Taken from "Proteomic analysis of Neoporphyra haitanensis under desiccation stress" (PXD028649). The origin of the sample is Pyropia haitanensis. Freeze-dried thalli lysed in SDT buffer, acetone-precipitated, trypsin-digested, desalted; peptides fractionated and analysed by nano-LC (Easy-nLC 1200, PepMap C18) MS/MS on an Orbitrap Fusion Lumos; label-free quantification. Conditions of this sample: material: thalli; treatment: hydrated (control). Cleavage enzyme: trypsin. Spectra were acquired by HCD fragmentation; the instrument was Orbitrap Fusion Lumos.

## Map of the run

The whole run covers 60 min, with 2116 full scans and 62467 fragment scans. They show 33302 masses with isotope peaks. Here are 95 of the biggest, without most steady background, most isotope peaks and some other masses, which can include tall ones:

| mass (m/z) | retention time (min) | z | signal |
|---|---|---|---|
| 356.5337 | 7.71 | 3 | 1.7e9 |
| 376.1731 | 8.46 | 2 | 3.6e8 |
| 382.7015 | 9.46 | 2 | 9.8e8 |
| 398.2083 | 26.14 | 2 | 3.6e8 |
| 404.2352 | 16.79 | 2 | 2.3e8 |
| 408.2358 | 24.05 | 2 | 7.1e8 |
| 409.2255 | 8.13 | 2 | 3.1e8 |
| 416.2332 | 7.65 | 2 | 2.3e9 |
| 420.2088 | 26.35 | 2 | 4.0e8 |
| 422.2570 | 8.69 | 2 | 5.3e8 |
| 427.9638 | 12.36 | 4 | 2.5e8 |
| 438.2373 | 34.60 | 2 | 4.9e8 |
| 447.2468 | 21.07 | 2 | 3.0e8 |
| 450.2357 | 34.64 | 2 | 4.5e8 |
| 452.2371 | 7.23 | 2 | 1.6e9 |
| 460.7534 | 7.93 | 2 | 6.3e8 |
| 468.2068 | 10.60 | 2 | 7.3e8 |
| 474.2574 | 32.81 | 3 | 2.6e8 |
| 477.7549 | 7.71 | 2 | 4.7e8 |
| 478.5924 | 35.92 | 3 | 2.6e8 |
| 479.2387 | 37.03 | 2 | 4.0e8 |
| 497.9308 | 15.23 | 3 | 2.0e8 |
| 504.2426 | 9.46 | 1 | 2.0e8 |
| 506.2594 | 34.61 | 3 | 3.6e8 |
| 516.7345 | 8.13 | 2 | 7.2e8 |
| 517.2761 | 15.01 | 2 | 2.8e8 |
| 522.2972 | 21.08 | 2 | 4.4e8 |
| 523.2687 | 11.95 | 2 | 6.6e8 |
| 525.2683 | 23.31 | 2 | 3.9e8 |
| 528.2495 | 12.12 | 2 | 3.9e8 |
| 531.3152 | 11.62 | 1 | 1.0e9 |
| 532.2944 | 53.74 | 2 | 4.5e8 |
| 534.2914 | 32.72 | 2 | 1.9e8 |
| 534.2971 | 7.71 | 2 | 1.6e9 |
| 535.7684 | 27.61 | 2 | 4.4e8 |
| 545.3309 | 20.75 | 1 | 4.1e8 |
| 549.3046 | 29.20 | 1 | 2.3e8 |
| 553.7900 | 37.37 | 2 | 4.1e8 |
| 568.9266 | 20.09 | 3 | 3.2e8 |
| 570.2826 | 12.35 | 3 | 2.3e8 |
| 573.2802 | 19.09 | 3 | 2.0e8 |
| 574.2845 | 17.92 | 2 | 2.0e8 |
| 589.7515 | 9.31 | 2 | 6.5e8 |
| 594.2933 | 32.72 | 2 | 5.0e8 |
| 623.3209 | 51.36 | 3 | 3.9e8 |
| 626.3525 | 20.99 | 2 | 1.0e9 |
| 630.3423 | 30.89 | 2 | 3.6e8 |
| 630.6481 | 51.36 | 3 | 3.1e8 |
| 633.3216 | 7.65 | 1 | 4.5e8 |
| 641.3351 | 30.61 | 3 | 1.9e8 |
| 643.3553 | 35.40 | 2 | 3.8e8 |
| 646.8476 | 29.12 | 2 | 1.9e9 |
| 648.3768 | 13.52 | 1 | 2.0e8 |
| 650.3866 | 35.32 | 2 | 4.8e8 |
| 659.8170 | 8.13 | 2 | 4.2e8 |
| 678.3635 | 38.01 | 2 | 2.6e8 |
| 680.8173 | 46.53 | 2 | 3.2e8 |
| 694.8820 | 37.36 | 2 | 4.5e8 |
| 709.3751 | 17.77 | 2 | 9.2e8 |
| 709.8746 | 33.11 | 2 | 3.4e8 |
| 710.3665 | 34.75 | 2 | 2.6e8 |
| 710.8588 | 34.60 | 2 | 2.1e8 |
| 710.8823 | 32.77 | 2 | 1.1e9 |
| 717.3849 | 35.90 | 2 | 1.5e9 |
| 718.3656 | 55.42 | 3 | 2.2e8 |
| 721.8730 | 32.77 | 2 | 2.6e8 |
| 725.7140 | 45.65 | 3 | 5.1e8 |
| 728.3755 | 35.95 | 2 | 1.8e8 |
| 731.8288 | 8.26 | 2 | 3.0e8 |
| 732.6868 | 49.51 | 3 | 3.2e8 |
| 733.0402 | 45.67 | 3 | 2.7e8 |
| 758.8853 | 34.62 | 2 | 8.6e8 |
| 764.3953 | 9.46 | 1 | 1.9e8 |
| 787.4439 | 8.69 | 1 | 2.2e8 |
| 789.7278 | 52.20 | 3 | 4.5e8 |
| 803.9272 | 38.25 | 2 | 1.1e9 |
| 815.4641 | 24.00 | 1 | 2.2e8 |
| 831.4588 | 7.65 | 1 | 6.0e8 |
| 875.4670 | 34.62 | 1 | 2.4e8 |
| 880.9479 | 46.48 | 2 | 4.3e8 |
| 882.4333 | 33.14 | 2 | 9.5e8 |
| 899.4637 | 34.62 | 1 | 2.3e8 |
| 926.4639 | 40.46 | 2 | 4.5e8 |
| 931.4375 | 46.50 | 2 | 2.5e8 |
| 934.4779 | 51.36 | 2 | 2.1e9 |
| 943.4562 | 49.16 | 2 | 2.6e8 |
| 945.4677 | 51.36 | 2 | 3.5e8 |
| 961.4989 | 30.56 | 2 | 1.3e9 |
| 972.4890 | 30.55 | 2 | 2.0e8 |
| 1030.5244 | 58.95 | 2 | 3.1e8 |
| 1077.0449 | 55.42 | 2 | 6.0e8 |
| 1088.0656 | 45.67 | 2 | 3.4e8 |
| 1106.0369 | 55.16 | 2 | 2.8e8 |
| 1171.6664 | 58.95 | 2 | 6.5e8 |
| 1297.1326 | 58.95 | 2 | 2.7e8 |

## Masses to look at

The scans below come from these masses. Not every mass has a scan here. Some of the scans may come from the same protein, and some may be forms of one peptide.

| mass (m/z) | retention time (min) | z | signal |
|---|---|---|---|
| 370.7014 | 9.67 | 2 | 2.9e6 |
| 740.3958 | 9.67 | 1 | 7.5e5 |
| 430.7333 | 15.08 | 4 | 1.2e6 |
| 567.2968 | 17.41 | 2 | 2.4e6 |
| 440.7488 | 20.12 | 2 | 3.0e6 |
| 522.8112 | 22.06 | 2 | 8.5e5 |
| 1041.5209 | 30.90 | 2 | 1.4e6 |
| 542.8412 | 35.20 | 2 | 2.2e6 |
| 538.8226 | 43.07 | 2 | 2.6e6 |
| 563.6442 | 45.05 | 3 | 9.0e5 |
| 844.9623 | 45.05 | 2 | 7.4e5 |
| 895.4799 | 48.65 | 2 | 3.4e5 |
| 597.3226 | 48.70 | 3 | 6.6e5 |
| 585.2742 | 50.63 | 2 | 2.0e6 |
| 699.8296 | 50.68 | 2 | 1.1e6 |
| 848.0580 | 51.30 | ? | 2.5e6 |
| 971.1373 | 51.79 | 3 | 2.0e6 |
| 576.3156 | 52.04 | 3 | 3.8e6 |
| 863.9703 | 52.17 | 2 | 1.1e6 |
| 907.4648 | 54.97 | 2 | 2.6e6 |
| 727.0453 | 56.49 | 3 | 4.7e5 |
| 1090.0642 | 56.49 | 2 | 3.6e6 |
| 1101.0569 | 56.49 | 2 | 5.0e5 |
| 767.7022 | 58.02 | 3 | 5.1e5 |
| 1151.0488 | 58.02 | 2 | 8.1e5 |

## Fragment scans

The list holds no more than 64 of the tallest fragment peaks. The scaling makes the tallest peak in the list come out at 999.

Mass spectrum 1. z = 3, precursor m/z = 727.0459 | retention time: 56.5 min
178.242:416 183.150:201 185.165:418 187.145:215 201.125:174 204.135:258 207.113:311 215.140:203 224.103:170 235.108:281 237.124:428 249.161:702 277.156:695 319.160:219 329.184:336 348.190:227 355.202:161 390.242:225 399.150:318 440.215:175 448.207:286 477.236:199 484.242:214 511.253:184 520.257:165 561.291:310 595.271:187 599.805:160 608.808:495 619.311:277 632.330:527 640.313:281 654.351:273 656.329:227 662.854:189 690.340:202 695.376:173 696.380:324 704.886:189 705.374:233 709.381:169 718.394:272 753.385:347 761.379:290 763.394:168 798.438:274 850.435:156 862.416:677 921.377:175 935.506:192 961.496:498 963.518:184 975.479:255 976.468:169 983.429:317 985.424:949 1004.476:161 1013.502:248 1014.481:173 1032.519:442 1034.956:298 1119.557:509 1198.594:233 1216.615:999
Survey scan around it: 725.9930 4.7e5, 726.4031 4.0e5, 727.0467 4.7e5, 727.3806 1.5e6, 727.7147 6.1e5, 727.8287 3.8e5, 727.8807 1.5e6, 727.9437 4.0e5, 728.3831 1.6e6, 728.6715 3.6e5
Annotated peaks:
ion	m/z
int(LT-CO)	187.145
y2	204.135
int(YA-CO)	207.113
int(LT)	215.140
int(YA)	235.108
a2	249.161
b2	277.156
y3	319.160
b3	390.242
y4	448.207
int(LYAE)	477.236
y5	561.291
y12-H2O 2+	599.805
y12 2+	608.808
y6	632.330
y14-NH3 2+	705.374
b6	753.385
y7	761.379
b7	850.435
y8	862.416
b8	963.518
y10	1032.519
y11	1119.557
y12-H2O	1198.594
y12	1216.615
Suggested sequence: IYLYAEPLPSGLTEAIEDGK
Chance of being right: 0.99

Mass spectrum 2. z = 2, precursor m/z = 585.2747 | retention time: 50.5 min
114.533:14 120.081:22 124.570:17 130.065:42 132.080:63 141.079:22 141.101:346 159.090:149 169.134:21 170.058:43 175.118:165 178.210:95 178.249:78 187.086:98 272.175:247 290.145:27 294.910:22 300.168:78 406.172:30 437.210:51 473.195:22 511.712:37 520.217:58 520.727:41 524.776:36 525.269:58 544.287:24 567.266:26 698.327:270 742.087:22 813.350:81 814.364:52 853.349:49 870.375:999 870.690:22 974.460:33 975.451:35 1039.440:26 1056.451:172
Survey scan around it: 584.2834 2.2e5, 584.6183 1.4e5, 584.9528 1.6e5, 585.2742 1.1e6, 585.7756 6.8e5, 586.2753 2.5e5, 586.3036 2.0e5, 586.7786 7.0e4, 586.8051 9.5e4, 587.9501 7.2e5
Annotated peaks:
ion	m/z
imm(F)	120.081
imm(W)	159.090
y1	175.118
a2	272.175
y2	290.145
b2	300.168
y3	437.210
y8-NH3 2+	520.217
y4-NH3	567.266
y5	698.327
y6	813.350
y7-NH3	853.349
y7	870.375
y8-NH3	1039.440
y8	1056.451
Suggested sequence: LWGDNFFDR
Chance of being right: 0.99

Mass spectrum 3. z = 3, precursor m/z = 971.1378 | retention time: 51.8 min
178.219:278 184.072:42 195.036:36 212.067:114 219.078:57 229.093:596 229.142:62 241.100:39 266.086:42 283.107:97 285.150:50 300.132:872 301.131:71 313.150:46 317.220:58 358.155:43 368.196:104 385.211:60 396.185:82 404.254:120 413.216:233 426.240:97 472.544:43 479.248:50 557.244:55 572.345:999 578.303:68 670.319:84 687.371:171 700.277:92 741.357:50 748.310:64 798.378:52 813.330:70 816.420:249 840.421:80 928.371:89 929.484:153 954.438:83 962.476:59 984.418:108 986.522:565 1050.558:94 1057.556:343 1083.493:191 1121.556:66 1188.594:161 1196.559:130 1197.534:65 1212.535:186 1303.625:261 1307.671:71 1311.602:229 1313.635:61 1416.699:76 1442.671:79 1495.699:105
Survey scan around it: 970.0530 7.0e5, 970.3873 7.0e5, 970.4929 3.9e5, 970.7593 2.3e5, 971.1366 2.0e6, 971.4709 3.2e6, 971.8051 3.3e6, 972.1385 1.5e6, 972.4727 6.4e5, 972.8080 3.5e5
Annotated peaks:
ion	m/z
b2-NH3	212.067
b2	229.093
y5-H2O 2+	229.142
b3-NH3	283.107
b3	300.132
int(PASG)	313.150
y3	317.220
b4-NH3	396.185
y4	404.254
b4	413.216
int(PASGI)	426.240
y6	572.345
y7	687.371
y8	816.420
y9	929.484
b18-H2O 2+	954.438
y10	986.522
y11	1057.556
y12	1188.594
y13	1303.625
y14	1416.699
b14	1495.699
Suggested sequence: NNAIVGNIGHFDNEIDMAGLEDPASGIK
Chance of being right: 0.99

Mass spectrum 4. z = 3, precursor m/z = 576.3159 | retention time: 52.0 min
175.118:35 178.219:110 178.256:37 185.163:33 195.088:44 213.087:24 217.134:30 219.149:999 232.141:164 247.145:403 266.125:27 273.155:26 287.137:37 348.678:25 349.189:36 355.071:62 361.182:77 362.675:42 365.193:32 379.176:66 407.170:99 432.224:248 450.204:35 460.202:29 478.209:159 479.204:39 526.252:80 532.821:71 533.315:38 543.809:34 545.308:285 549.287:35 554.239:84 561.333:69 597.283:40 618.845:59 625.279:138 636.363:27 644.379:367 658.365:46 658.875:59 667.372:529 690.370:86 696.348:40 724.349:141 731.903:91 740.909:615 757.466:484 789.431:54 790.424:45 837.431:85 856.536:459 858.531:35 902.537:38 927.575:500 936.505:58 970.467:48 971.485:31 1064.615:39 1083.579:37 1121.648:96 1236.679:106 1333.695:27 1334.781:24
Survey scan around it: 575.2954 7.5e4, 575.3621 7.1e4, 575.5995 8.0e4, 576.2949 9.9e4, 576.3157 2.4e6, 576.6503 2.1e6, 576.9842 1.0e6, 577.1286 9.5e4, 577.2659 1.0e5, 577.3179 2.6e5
Annotated peaks:
ion	m/z
y1	175.118
int(GH)	195.088
a2	219.149
y2	232.141
b2	247.145
int(GHA)	266.125
y5 2+	273.155
y3	361.182
int(PDGH)	407.170
y4	432.224
int(PDGHA)	478.209
y10 2+	532.821
y5	545.308
y11 2+	561.333
y12 2+	618.845
y6	644.379
y13-H2O 2+	658.365
y13 2+	667.372
y14-H2O 2+	731.903
y14 2+	740.909
y7	757.466
y15 2+	790.424
y8	856.536
y9	927.575
b9	970.467
y10	1064.615
b10	1083.579
y11	1121.648
y12	1236.679
Suggested sequence: FVFPDGHAVIVLAEGR
Chance of being right: 0.99

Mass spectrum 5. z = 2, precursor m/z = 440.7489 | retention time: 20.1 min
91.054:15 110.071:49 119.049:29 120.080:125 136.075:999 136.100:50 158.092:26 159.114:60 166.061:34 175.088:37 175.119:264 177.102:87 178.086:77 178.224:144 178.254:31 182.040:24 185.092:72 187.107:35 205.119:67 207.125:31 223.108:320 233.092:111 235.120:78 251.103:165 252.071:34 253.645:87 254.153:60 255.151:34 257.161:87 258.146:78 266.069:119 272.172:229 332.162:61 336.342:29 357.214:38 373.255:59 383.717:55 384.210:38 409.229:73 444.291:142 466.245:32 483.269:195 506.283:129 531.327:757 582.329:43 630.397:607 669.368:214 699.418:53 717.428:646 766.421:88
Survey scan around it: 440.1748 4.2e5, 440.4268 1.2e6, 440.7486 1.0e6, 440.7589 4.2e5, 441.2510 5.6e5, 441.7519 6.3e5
Annotated peaks:
ion	m/z
imm(Y)	136.075
y1-NH3	158.092
int(SV-CO)	159.114
y1	175.119
int(SV)	187.107
a2	223.108
b2-H2O	233.092
b2	251.103
y2-NH3	257.161
int(VSA)	258.146
b3-H2O	332.162
int(VSAV)	357.214
y3	373.255
y4	444.291
y5	531.327
y6	630.397
y7-H2O	699.418
y7	717.428
Suggested sequence: YSVSAVVR
Chance of being right: 0.98

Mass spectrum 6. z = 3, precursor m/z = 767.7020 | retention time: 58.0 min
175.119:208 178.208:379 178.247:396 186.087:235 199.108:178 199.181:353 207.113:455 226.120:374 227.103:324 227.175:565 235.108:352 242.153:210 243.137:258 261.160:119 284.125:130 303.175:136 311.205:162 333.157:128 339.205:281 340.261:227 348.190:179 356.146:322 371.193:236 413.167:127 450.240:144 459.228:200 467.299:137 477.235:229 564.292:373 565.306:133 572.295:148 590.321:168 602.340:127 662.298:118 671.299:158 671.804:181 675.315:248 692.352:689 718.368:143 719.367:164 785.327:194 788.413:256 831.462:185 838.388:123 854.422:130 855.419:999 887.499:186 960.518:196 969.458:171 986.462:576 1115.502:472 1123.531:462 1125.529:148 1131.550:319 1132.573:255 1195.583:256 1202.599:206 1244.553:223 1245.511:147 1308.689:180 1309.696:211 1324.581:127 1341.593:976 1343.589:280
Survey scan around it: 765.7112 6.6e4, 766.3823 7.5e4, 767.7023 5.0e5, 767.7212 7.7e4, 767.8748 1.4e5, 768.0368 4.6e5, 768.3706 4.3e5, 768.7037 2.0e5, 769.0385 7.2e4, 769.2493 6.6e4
Annotated peaks:
ion	m/z
y1	175.119
int(EP-CO)	199.108
a2	207.113
int(EP)	227.103
b2	235.108
int(LQ)	242.153
int(LE)	243.137
int(FL)	261.160
y2	303.175
b3	348.190
int(EPE)	356.146
int(ELQ)	371.193
y3	450.240
b4-H2O	459.228
b4	477.235
y4	564.292
b5	590.321
y10-H2O 2+	662.298
y10 2+	671.299
y10 2+ isotope	671.804
y5-NH3	675.315
y5	692.352
b6	718.368
b7	831.462
y6-NH3	838.388
y6	855.419
b8	960.518
y7	986.462
y8	1115.502
y9	1244.553
y10-NH3	1324.581
y10	1341.593
Suggested sequence: SFLELQLEPEEMYQNFQR
Chance of being right: 0.99

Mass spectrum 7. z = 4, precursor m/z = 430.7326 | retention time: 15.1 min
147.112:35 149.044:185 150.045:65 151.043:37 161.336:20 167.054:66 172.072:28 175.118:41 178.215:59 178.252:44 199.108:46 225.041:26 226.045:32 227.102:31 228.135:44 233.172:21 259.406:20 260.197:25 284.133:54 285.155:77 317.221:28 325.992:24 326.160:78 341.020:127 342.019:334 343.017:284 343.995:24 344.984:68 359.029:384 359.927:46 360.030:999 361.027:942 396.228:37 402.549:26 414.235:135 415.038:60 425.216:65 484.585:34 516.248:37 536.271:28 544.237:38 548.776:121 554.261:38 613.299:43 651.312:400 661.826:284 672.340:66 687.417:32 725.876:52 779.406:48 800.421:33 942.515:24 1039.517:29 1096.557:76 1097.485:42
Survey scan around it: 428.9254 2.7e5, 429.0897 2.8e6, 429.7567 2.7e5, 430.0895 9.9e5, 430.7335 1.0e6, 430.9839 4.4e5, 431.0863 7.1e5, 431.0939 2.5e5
Annotated peaks:
ion	m/z
y1	175.118
y5 2+	326.160
y3	425.216
y14 3+	536.271
y9 2+	548.776
y4	554.261
y10 2+	613.299
y5	651.312
y11 2+	661.826
int(PEGPYK)	672.340
y12 2+	725.876
y6	779.406
y8	1039.517
y9	1096.557
Suggested sequence: IGVKPEGPYKPESYR
Chance of being right: 0.99

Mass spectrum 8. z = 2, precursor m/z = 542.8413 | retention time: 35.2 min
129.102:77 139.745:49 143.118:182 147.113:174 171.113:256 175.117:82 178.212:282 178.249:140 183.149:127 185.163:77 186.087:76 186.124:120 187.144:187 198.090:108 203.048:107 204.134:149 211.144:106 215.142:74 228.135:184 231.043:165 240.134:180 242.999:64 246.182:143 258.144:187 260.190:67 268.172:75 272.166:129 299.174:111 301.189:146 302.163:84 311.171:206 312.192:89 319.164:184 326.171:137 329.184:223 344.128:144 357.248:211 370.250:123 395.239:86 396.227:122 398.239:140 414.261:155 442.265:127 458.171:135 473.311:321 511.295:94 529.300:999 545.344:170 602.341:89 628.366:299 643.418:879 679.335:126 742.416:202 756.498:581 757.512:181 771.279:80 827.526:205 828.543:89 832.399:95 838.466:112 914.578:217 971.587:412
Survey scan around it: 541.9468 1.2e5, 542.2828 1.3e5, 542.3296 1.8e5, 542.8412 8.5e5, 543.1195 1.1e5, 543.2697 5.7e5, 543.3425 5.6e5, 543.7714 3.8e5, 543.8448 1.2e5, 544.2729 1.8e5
Annotated peaks:
ion	m/z
y1-H2O	129.102
a2	143.118
y1	147.113
b2	171.113
int(AGG)	186.087
int(VAG)	228.135
b3-H2O	240.134
y2	246.182
b3	258.144
int(AGGL)	299.174
a4	301.189
b4-H2O	311.171
b4	329.184
b5	442.265
y5	473.311
y7	643.418
y8	756.498
y9	827.526
y10	914.578
y11	971.587
Suggested sequence: LGSALVAGGLVK
Chance of being right: 0.99

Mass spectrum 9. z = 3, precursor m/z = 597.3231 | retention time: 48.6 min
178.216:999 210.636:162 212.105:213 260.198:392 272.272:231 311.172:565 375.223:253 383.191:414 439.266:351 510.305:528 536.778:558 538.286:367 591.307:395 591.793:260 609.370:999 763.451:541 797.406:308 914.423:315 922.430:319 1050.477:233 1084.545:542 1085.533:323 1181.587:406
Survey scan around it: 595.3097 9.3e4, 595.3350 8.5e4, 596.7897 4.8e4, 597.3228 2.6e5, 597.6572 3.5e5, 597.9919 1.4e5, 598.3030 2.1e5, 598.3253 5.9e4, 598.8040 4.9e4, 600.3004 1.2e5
Annotated peaks:
ion	m/z
int(PN)	212.105
y2	260.198
int(PNV)	311.172
y3	375.223
int(PGID)	383.191
int(KPNV)	439.266
b5	510.305
y4	538.286
y10 2+	591.307
b6	609.370
b8	763.451
y7	914.423
y9	1084.545
y10	1181.587
Suggested sequence: GLKPNVPGIDNFYDKL
Chance of being right: 0.99

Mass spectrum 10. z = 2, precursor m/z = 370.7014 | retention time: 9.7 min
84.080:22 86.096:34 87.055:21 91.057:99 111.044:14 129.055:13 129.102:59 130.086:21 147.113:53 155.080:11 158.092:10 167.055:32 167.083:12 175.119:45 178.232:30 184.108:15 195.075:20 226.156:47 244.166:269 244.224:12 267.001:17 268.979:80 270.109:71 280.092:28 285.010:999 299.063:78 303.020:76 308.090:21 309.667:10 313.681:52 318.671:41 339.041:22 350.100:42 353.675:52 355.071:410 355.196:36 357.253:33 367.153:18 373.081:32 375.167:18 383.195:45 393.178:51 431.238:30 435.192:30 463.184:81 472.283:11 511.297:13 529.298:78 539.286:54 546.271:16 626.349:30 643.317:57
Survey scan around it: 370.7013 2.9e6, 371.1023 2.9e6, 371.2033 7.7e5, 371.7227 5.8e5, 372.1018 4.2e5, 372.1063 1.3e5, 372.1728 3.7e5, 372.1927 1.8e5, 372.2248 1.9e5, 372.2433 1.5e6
Annotated peaks:
ion	m/z
imm(K-NH3)	84.080
imm(L/I)	86.096
a1	87.055
y1-H2O	129.102
y1-NH3	130.086
y1	147.113
a2	184.108
b2-NH3	195.075
y2-H2O	226.156
y2	244.166
y6 2+	313.681
y3	357.253
y4	472.283
y5-H2O	511.297
y5	529.298
y6	626.349
Suggested sequence: NPGDLPK
Chance of being right: 0.99

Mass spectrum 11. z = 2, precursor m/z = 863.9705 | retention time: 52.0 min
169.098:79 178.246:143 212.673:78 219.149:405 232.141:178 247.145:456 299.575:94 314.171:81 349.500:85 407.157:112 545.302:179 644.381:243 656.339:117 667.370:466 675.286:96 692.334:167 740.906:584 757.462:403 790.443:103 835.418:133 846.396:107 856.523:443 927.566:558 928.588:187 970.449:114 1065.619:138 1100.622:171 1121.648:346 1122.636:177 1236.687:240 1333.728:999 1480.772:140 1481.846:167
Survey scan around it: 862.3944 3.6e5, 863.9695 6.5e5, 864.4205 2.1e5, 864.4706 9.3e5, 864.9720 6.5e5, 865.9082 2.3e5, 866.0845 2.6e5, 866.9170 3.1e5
Same neutral mass as scan 4, in a different charge state and at about the same time. Shared peaks include scan 4's y6, y7, y8, y9, y11, y12, y13 2+ and y14 2+.
Annotated peaks:
ion	m/z
a2	219.149
y2	232.141
b2	247.145
int(LAE)	314.171
y5	545.302
y6	644.381
y13 2+	667.370
y14 2+	740.906
y7	757.462
y15 2+	790.443
y8	856.523
y9	927.566
y11	1121.648
y12	1236.687
y13	1333.728
y14	1480.772
Suggested sequence: FVFPDGHAVIVLAEGR
Chance of being right: 0.99

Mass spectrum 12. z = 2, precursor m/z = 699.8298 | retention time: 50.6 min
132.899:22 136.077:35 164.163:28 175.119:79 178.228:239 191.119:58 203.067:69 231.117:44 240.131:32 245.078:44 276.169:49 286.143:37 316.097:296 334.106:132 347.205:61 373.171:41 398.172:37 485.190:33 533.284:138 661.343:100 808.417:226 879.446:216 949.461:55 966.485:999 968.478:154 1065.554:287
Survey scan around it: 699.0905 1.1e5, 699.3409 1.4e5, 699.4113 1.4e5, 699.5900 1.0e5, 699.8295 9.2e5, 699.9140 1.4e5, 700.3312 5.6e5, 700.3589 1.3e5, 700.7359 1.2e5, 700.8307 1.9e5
Annotated peaks:
ion	m/z
y1	175.119
b2	203.067
int(MV)	231.117
y2	276.169
b3-H2O	316.097
b3	334.106
y3	347.205
y4	533.284
y5	661.343
y6	808.417
y7	879.446
y8-NH3	949.461
y8	966.485
y9	1065.554
Suggested sequence: DSMVSAFQWATR
Chance of being right: 0.99

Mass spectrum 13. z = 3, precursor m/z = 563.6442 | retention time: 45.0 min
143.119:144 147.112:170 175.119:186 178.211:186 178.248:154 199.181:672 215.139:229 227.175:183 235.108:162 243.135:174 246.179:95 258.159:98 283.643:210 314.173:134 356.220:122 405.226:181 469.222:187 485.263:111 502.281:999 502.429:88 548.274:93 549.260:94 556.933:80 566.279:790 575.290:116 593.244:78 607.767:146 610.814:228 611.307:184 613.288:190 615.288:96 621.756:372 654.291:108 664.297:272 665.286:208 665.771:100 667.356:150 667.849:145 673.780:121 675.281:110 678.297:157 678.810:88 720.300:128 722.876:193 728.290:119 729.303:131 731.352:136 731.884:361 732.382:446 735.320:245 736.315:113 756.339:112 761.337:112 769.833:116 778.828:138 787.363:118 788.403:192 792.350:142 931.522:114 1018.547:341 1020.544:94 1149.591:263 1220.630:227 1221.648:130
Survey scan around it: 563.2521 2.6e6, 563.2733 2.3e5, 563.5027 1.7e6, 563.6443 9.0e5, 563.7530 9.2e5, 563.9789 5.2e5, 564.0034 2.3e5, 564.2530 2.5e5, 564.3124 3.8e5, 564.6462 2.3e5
Annotated peaks:
ion	m/z
y1	147.112
a2	199.181
b2	227.175
y2	246.179
int(ELA)	314.173
b3	356.220
y10-H2O 2+	566.279
y10 2+	575.290
y11 2+	610.814
y12 2+	667.356
y13-H2O 2+	722.876
y13 2+	731.884
y13 2+ isotope	732.382
y14 2+	788.403
y8	931.522
y9	1018.547
y10	1149.591
y11	1220.630
Suggested sequence: IIELAMSDKVDDLVK
Chance of being right: 0.99

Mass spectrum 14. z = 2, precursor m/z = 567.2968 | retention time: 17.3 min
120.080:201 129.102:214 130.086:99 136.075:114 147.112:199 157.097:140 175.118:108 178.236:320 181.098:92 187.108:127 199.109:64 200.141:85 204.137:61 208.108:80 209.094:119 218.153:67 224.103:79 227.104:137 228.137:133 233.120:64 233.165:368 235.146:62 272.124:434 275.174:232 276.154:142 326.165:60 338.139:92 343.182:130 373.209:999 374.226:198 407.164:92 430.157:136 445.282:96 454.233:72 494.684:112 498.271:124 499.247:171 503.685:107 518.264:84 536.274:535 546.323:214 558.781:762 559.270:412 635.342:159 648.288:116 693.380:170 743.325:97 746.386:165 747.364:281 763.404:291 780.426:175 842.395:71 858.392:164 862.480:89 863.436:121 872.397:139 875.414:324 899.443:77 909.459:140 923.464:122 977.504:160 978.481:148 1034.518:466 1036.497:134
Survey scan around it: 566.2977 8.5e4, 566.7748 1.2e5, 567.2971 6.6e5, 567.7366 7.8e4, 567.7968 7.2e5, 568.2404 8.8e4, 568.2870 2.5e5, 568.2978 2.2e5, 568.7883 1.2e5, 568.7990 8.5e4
Annotated peaks:
ion	m/z
a2	129.102
y1-NH3	130.086
imm(Y)	136.075
y1	147.112
b2	157.097
int(PE-CO)	199.109
int(PE-H2O)	209.094
int(PE)	227.104
b3	272.124
y2	276.154
y3	373.209
b5	499.247
y4-H2O	518.264
y4	536.274
precursor-NH3 2+	558.781
y5	635.342
y6-NH3	746.386
y6	763.404
y7	862.480
y8	977.504
y9	1034.518
Suggested sequence: VGDVQVYPEK
Chance of being right: 0.99
Apparently also in the isolation window: QPESFTAVGAK (2+, m/z 567.79): y3 275.174, y5 445.282, y6 546.323, y8 780.426

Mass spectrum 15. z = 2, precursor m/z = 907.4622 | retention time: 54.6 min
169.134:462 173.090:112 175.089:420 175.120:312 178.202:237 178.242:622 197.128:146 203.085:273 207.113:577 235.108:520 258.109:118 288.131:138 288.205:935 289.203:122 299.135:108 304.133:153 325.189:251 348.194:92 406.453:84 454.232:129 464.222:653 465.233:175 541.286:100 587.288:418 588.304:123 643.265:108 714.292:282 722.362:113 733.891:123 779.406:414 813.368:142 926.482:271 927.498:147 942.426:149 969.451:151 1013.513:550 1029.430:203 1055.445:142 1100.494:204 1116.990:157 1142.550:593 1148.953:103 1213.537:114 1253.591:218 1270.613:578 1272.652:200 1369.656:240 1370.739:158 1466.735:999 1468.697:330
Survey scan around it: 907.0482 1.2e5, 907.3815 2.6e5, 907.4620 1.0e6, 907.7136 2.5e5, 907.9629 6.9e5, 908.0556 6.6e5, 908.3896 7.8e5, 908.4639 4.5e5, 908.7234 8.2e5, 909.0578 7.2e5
Annotated peaks:
ion	m/z
int(PV-CO)	169.134
y1	175.120
int(PV)	197.128
a2	207.113
b2	235.108
int(QE)	258.109
y2	288.205
int(PVQ)	325.189
b3	348.194
int(PVQE)	454.232
y7	779.406
y8	926.482
y9	1013.513
y10	1142.550
y11-NH3	1253.591
y11	1270.613
y13	1466.735
Suggested sequence: AYLPVQESFGFTADLR
Chance of being right: 0.99

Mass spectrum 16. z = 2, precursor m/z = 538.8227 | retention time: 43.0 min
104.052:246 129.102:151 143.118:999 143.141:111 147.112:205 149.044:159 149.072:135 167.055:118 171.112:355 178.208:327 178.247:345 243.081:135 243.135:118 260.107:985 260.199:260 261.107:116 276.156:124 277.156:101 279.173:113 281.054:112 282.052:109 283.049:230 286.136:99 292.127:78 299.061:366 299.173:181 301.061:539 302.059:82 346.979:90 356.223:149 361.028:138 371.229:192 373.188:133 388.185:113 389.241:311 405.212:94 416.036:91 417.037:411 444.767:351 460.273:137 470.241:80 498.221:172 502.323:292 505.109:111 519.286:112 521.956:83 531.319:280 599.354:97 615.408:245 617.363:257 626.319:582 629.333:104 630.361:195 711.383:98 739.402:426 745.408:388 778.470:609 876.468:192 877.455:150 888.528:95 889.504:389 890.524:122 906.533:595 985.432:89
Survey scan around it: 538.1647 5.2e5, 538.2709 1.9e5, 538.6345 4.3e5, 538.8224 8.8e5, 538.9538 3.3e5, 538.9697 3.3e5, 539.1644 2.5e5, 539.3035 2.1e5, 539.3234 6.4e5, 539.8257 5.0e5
Annotated peaks:
ion	m/z
y1-H2O	129.102
a2	143.118
y1	147.112
b2	171.112
y2	260.199
b3	299.173
y3-H2O	371.229
y3	389.241
int(QYL)	405.212
y7-H2O 2+	444.767
y4	502.323
y5	615.408
y6	778.470
y7-H2O	888.528
y7-NH3	889.504
y7	906.533
Suggested sequence: AVQYLLEIK
Chance of being right: 0.99

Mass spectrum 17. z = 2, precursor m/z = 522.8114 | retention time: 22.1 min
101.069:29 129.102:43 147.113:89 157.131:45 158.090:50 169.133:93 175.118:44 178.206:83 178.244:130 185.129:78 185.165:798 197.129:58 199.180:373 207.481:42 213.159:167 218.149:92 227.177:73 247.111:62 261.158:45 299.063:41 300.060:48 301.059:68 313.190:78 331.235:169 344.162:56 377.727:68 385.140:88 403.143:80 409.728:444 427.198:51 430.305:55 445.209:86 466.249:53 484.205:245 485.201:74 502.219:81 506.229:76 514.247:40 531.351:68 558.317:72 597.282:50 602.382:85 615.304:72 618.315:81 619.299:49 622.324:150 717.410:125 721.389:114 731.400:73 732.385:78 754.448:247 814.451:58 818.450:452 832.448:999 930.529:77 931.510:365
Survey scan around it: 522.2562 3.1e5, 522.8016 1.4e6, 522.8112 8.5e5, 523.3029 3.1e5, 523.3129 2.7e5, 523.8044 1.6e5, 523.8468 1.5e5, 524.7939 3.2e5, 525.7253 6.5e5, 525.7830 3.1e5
Annotated peaks:
ion	m/z
y1-H2O	129.102
y1	147.113
a2	199.180
b2	227.177
y2	261.158
y7-CH4SO 2+	377.727
y7 2+	409.728
y5	622.324
y6	721.389
y7-CH4SO	754.448
y7	818.450
Suggested sequence: IIPVM[Oxidation]TINK
Chance of being right: 0.85

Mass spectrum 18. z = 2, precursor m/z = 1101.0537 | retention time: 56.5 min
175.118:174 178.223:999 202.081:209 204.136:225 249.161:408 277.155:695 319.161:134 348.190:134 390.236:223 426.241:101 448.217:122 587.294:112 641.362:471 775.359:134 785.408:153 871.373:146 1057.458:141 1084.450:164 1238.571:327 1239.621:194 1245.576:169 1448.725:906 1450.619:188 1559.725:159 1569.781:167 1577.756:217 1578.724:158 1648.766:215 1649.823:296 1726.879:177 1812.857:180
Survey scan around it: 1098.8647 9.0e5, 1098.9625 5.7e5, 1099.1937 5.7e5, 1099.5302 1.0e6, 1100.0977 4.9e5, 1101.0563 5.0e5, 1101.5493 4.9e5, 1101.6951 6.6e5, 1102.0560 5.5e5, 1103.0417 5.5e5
Annotated peaks:
ion	m/z
y2	204.136
a2	249.161
b2	277.155
y3	319.161
int(LYA)	348.190
b3	390.236
y12	1238.571
y14	1448.725
b14	1569.781
y15	1577.756
Suggested sequence: IYLYAEPLPSGLTEAIEDGK with a sodium ion in place of a proton (+21.982 Da); the site is not settled
Chance of being right: 0.40

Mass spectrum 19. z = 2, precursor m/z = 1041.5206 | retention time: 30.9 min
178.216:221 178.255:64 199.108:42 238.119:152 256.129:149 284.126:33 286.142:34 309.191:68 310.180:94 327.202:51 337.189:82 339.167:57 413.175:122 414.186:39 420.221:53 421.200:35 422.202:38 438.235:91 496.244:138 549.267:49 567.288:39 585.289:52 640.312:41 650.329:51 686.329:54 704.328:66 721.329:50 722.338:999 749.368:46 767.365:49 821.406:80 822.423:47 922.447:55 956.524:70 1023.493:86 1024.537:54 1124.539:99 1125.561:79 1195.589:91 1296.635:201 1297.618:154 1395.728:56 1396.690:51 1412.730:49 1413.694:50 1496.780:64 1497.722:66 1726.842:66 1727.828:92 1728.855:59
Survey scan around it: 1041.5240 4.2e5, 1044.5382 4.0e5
Annotated peaks:
ion	m/z
int(PT)	199.108
b3-H2O	238.119
b3	256.129
int(PEG)	284.126
y2	310.180
b4-H2O	337.189
b5-H2O	438.235
y4	496.244
b6-H2O	567.288
b6	585.289
y12-NH3 2+	640.312
b7	686.329
y6-H2O	704.328
y6	722.338
y7	821.406
y8	922.447
y9	1023.493
y10	1124.539
y11	1195.589
y12	1296.635
y13	1395.728
y16	1726.842
Suggested sequence: GPTVTETVTATTTVPEGEYK as its M+1 isotope
Chance of being right: 0.99

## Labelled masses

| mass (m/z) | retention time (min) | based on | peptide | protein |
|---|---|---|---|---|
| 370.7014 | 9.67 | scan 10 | NPGDLPK | Uncharacterized protein (A0ACC3CFA3) |
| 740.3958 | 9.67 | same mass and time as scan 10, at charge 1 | NPGDLPK | Uncharacterized protein (A0ACC3CFA3) |
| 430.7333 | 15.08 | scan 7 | IGVKPEGPYKPESYR | Uncharacterized protein (A0ACC3C397) |
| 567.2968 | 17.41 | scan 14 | VGDVQVYPEK | Uncharacterized protein (A0ACC3CFA3) |
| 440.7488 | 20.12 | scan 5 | YSVSAVVR | Uncharacterized protein (A0ACC3CFA3) |
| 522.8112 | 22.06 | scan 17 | IIPVM[Oxidation]TINK | Uncharacterized protein (A0ACC3CFA3) |
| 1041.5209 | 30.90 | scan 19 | GPTVTETVTATTTVPEGEYK as its M+1 isotope | Uncharacterized protein (A0ACC3C397) |
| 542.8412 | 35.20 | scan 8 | LGSALVAGGLVK | Uncharacterized protein (A0ACC3CCF9) |
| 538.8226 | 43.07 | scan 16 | AVQYLLEIK | Uncharacterized protein (A0ACC3CFA3) |
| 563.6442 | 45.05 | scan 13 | IIELAMSDKVDDLVK | Uncharacterized protein (A0ACC3CFA3) |
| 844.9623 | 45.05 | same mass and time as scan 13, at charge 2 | IIELAMSDKVDDLVK | Uncharacterized protein (A0ACC3CFA3) |
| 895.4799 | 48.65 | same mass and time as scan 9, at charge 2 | GLKPNVPGIDNFYDKL | Uncharacterized protein (A0ACC3CFA3) |
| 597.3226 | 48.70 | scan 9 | GLKPNVPGIDNFYDKL | Uncharacterized protein (A0ACC3CFA3) |
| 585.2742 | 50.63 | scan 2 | LWGDNFFDR | Uncharacterized protein (A0ACC3CFA3) |
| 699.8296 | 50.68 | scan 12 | DSMVSAFQWATR | Uncharacterized protein (A0ACC3CFA3) |
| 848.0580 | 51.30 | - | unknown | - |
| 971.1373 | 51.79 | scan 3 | NNAIVGNIGHFDNEIDMAGLEDPASGIK | Uncharacterized protein (A0ACC3C397) |
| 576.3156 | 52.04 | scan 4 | FVFPDGHAVIVLAEGR | Uncharacterized protein (A0ACC3C397) |
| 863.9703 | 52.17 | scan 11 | FVFPDGHAVIVLAEGR | Uncharacterized protein (A0ACC3C397) |
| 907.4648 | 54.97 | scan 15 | AYLPVQESFGFTADLR | Uncharacterized protein (A0ACC3CFA3) |
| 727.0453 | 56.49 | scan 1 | IYLYAEPLPSGLTEAIEDGK | Uncharacterized protein (A0ACC3CFA3) |
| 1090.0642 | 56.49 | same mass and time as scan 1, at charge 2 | IYLYAEPLPSGLTEAIEDGK | Uncharacterized protein (A0ACC3CFA3) |
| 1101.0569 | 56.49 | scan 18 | IYLYAEPLPSGLTEAIEDGK, carrying a sodium ion in place of a proton (+21.982 Da) at an undetermined site (only a guess) | Uncharacterized protein (A0ACC3CFA3), if the peptide is right |
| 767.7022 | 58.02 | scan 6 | SFLELQLEPEEMYQNFQR | Uncharacterized protein (A0ACC3CFA3) |
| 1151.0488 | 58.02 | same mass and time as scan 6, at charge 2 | SFLELQLEPEEMYQNFQR | Uncharacterized protein (A0ACC3CFA3) |

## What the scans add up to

- Scans 1, 2, 5, 6, 9, 10, 12, 13, 14, 15, 16 and 17: 12 peptides of Uncharacterized protein (I4F81_010933, A0ACC3CFA3, Pyropia yezoensis). These scans cover residues 149-157, 161-178, 195-204, 242-250, 278-292, 477-484, 491-497, 585-604, 650-670, 768-783 and 826-841 of its 841 residues. Scan 18 may belong here too.
- Scans 3, 4, 7, 11 and 19: 4 peptides of Uncharacterized protein (I4F81_007219, A0ACC3C397, Pyropia yezoensis). These scans cover residues 2-21, 347-374, 385-400 and 476-490 of its 491 residues.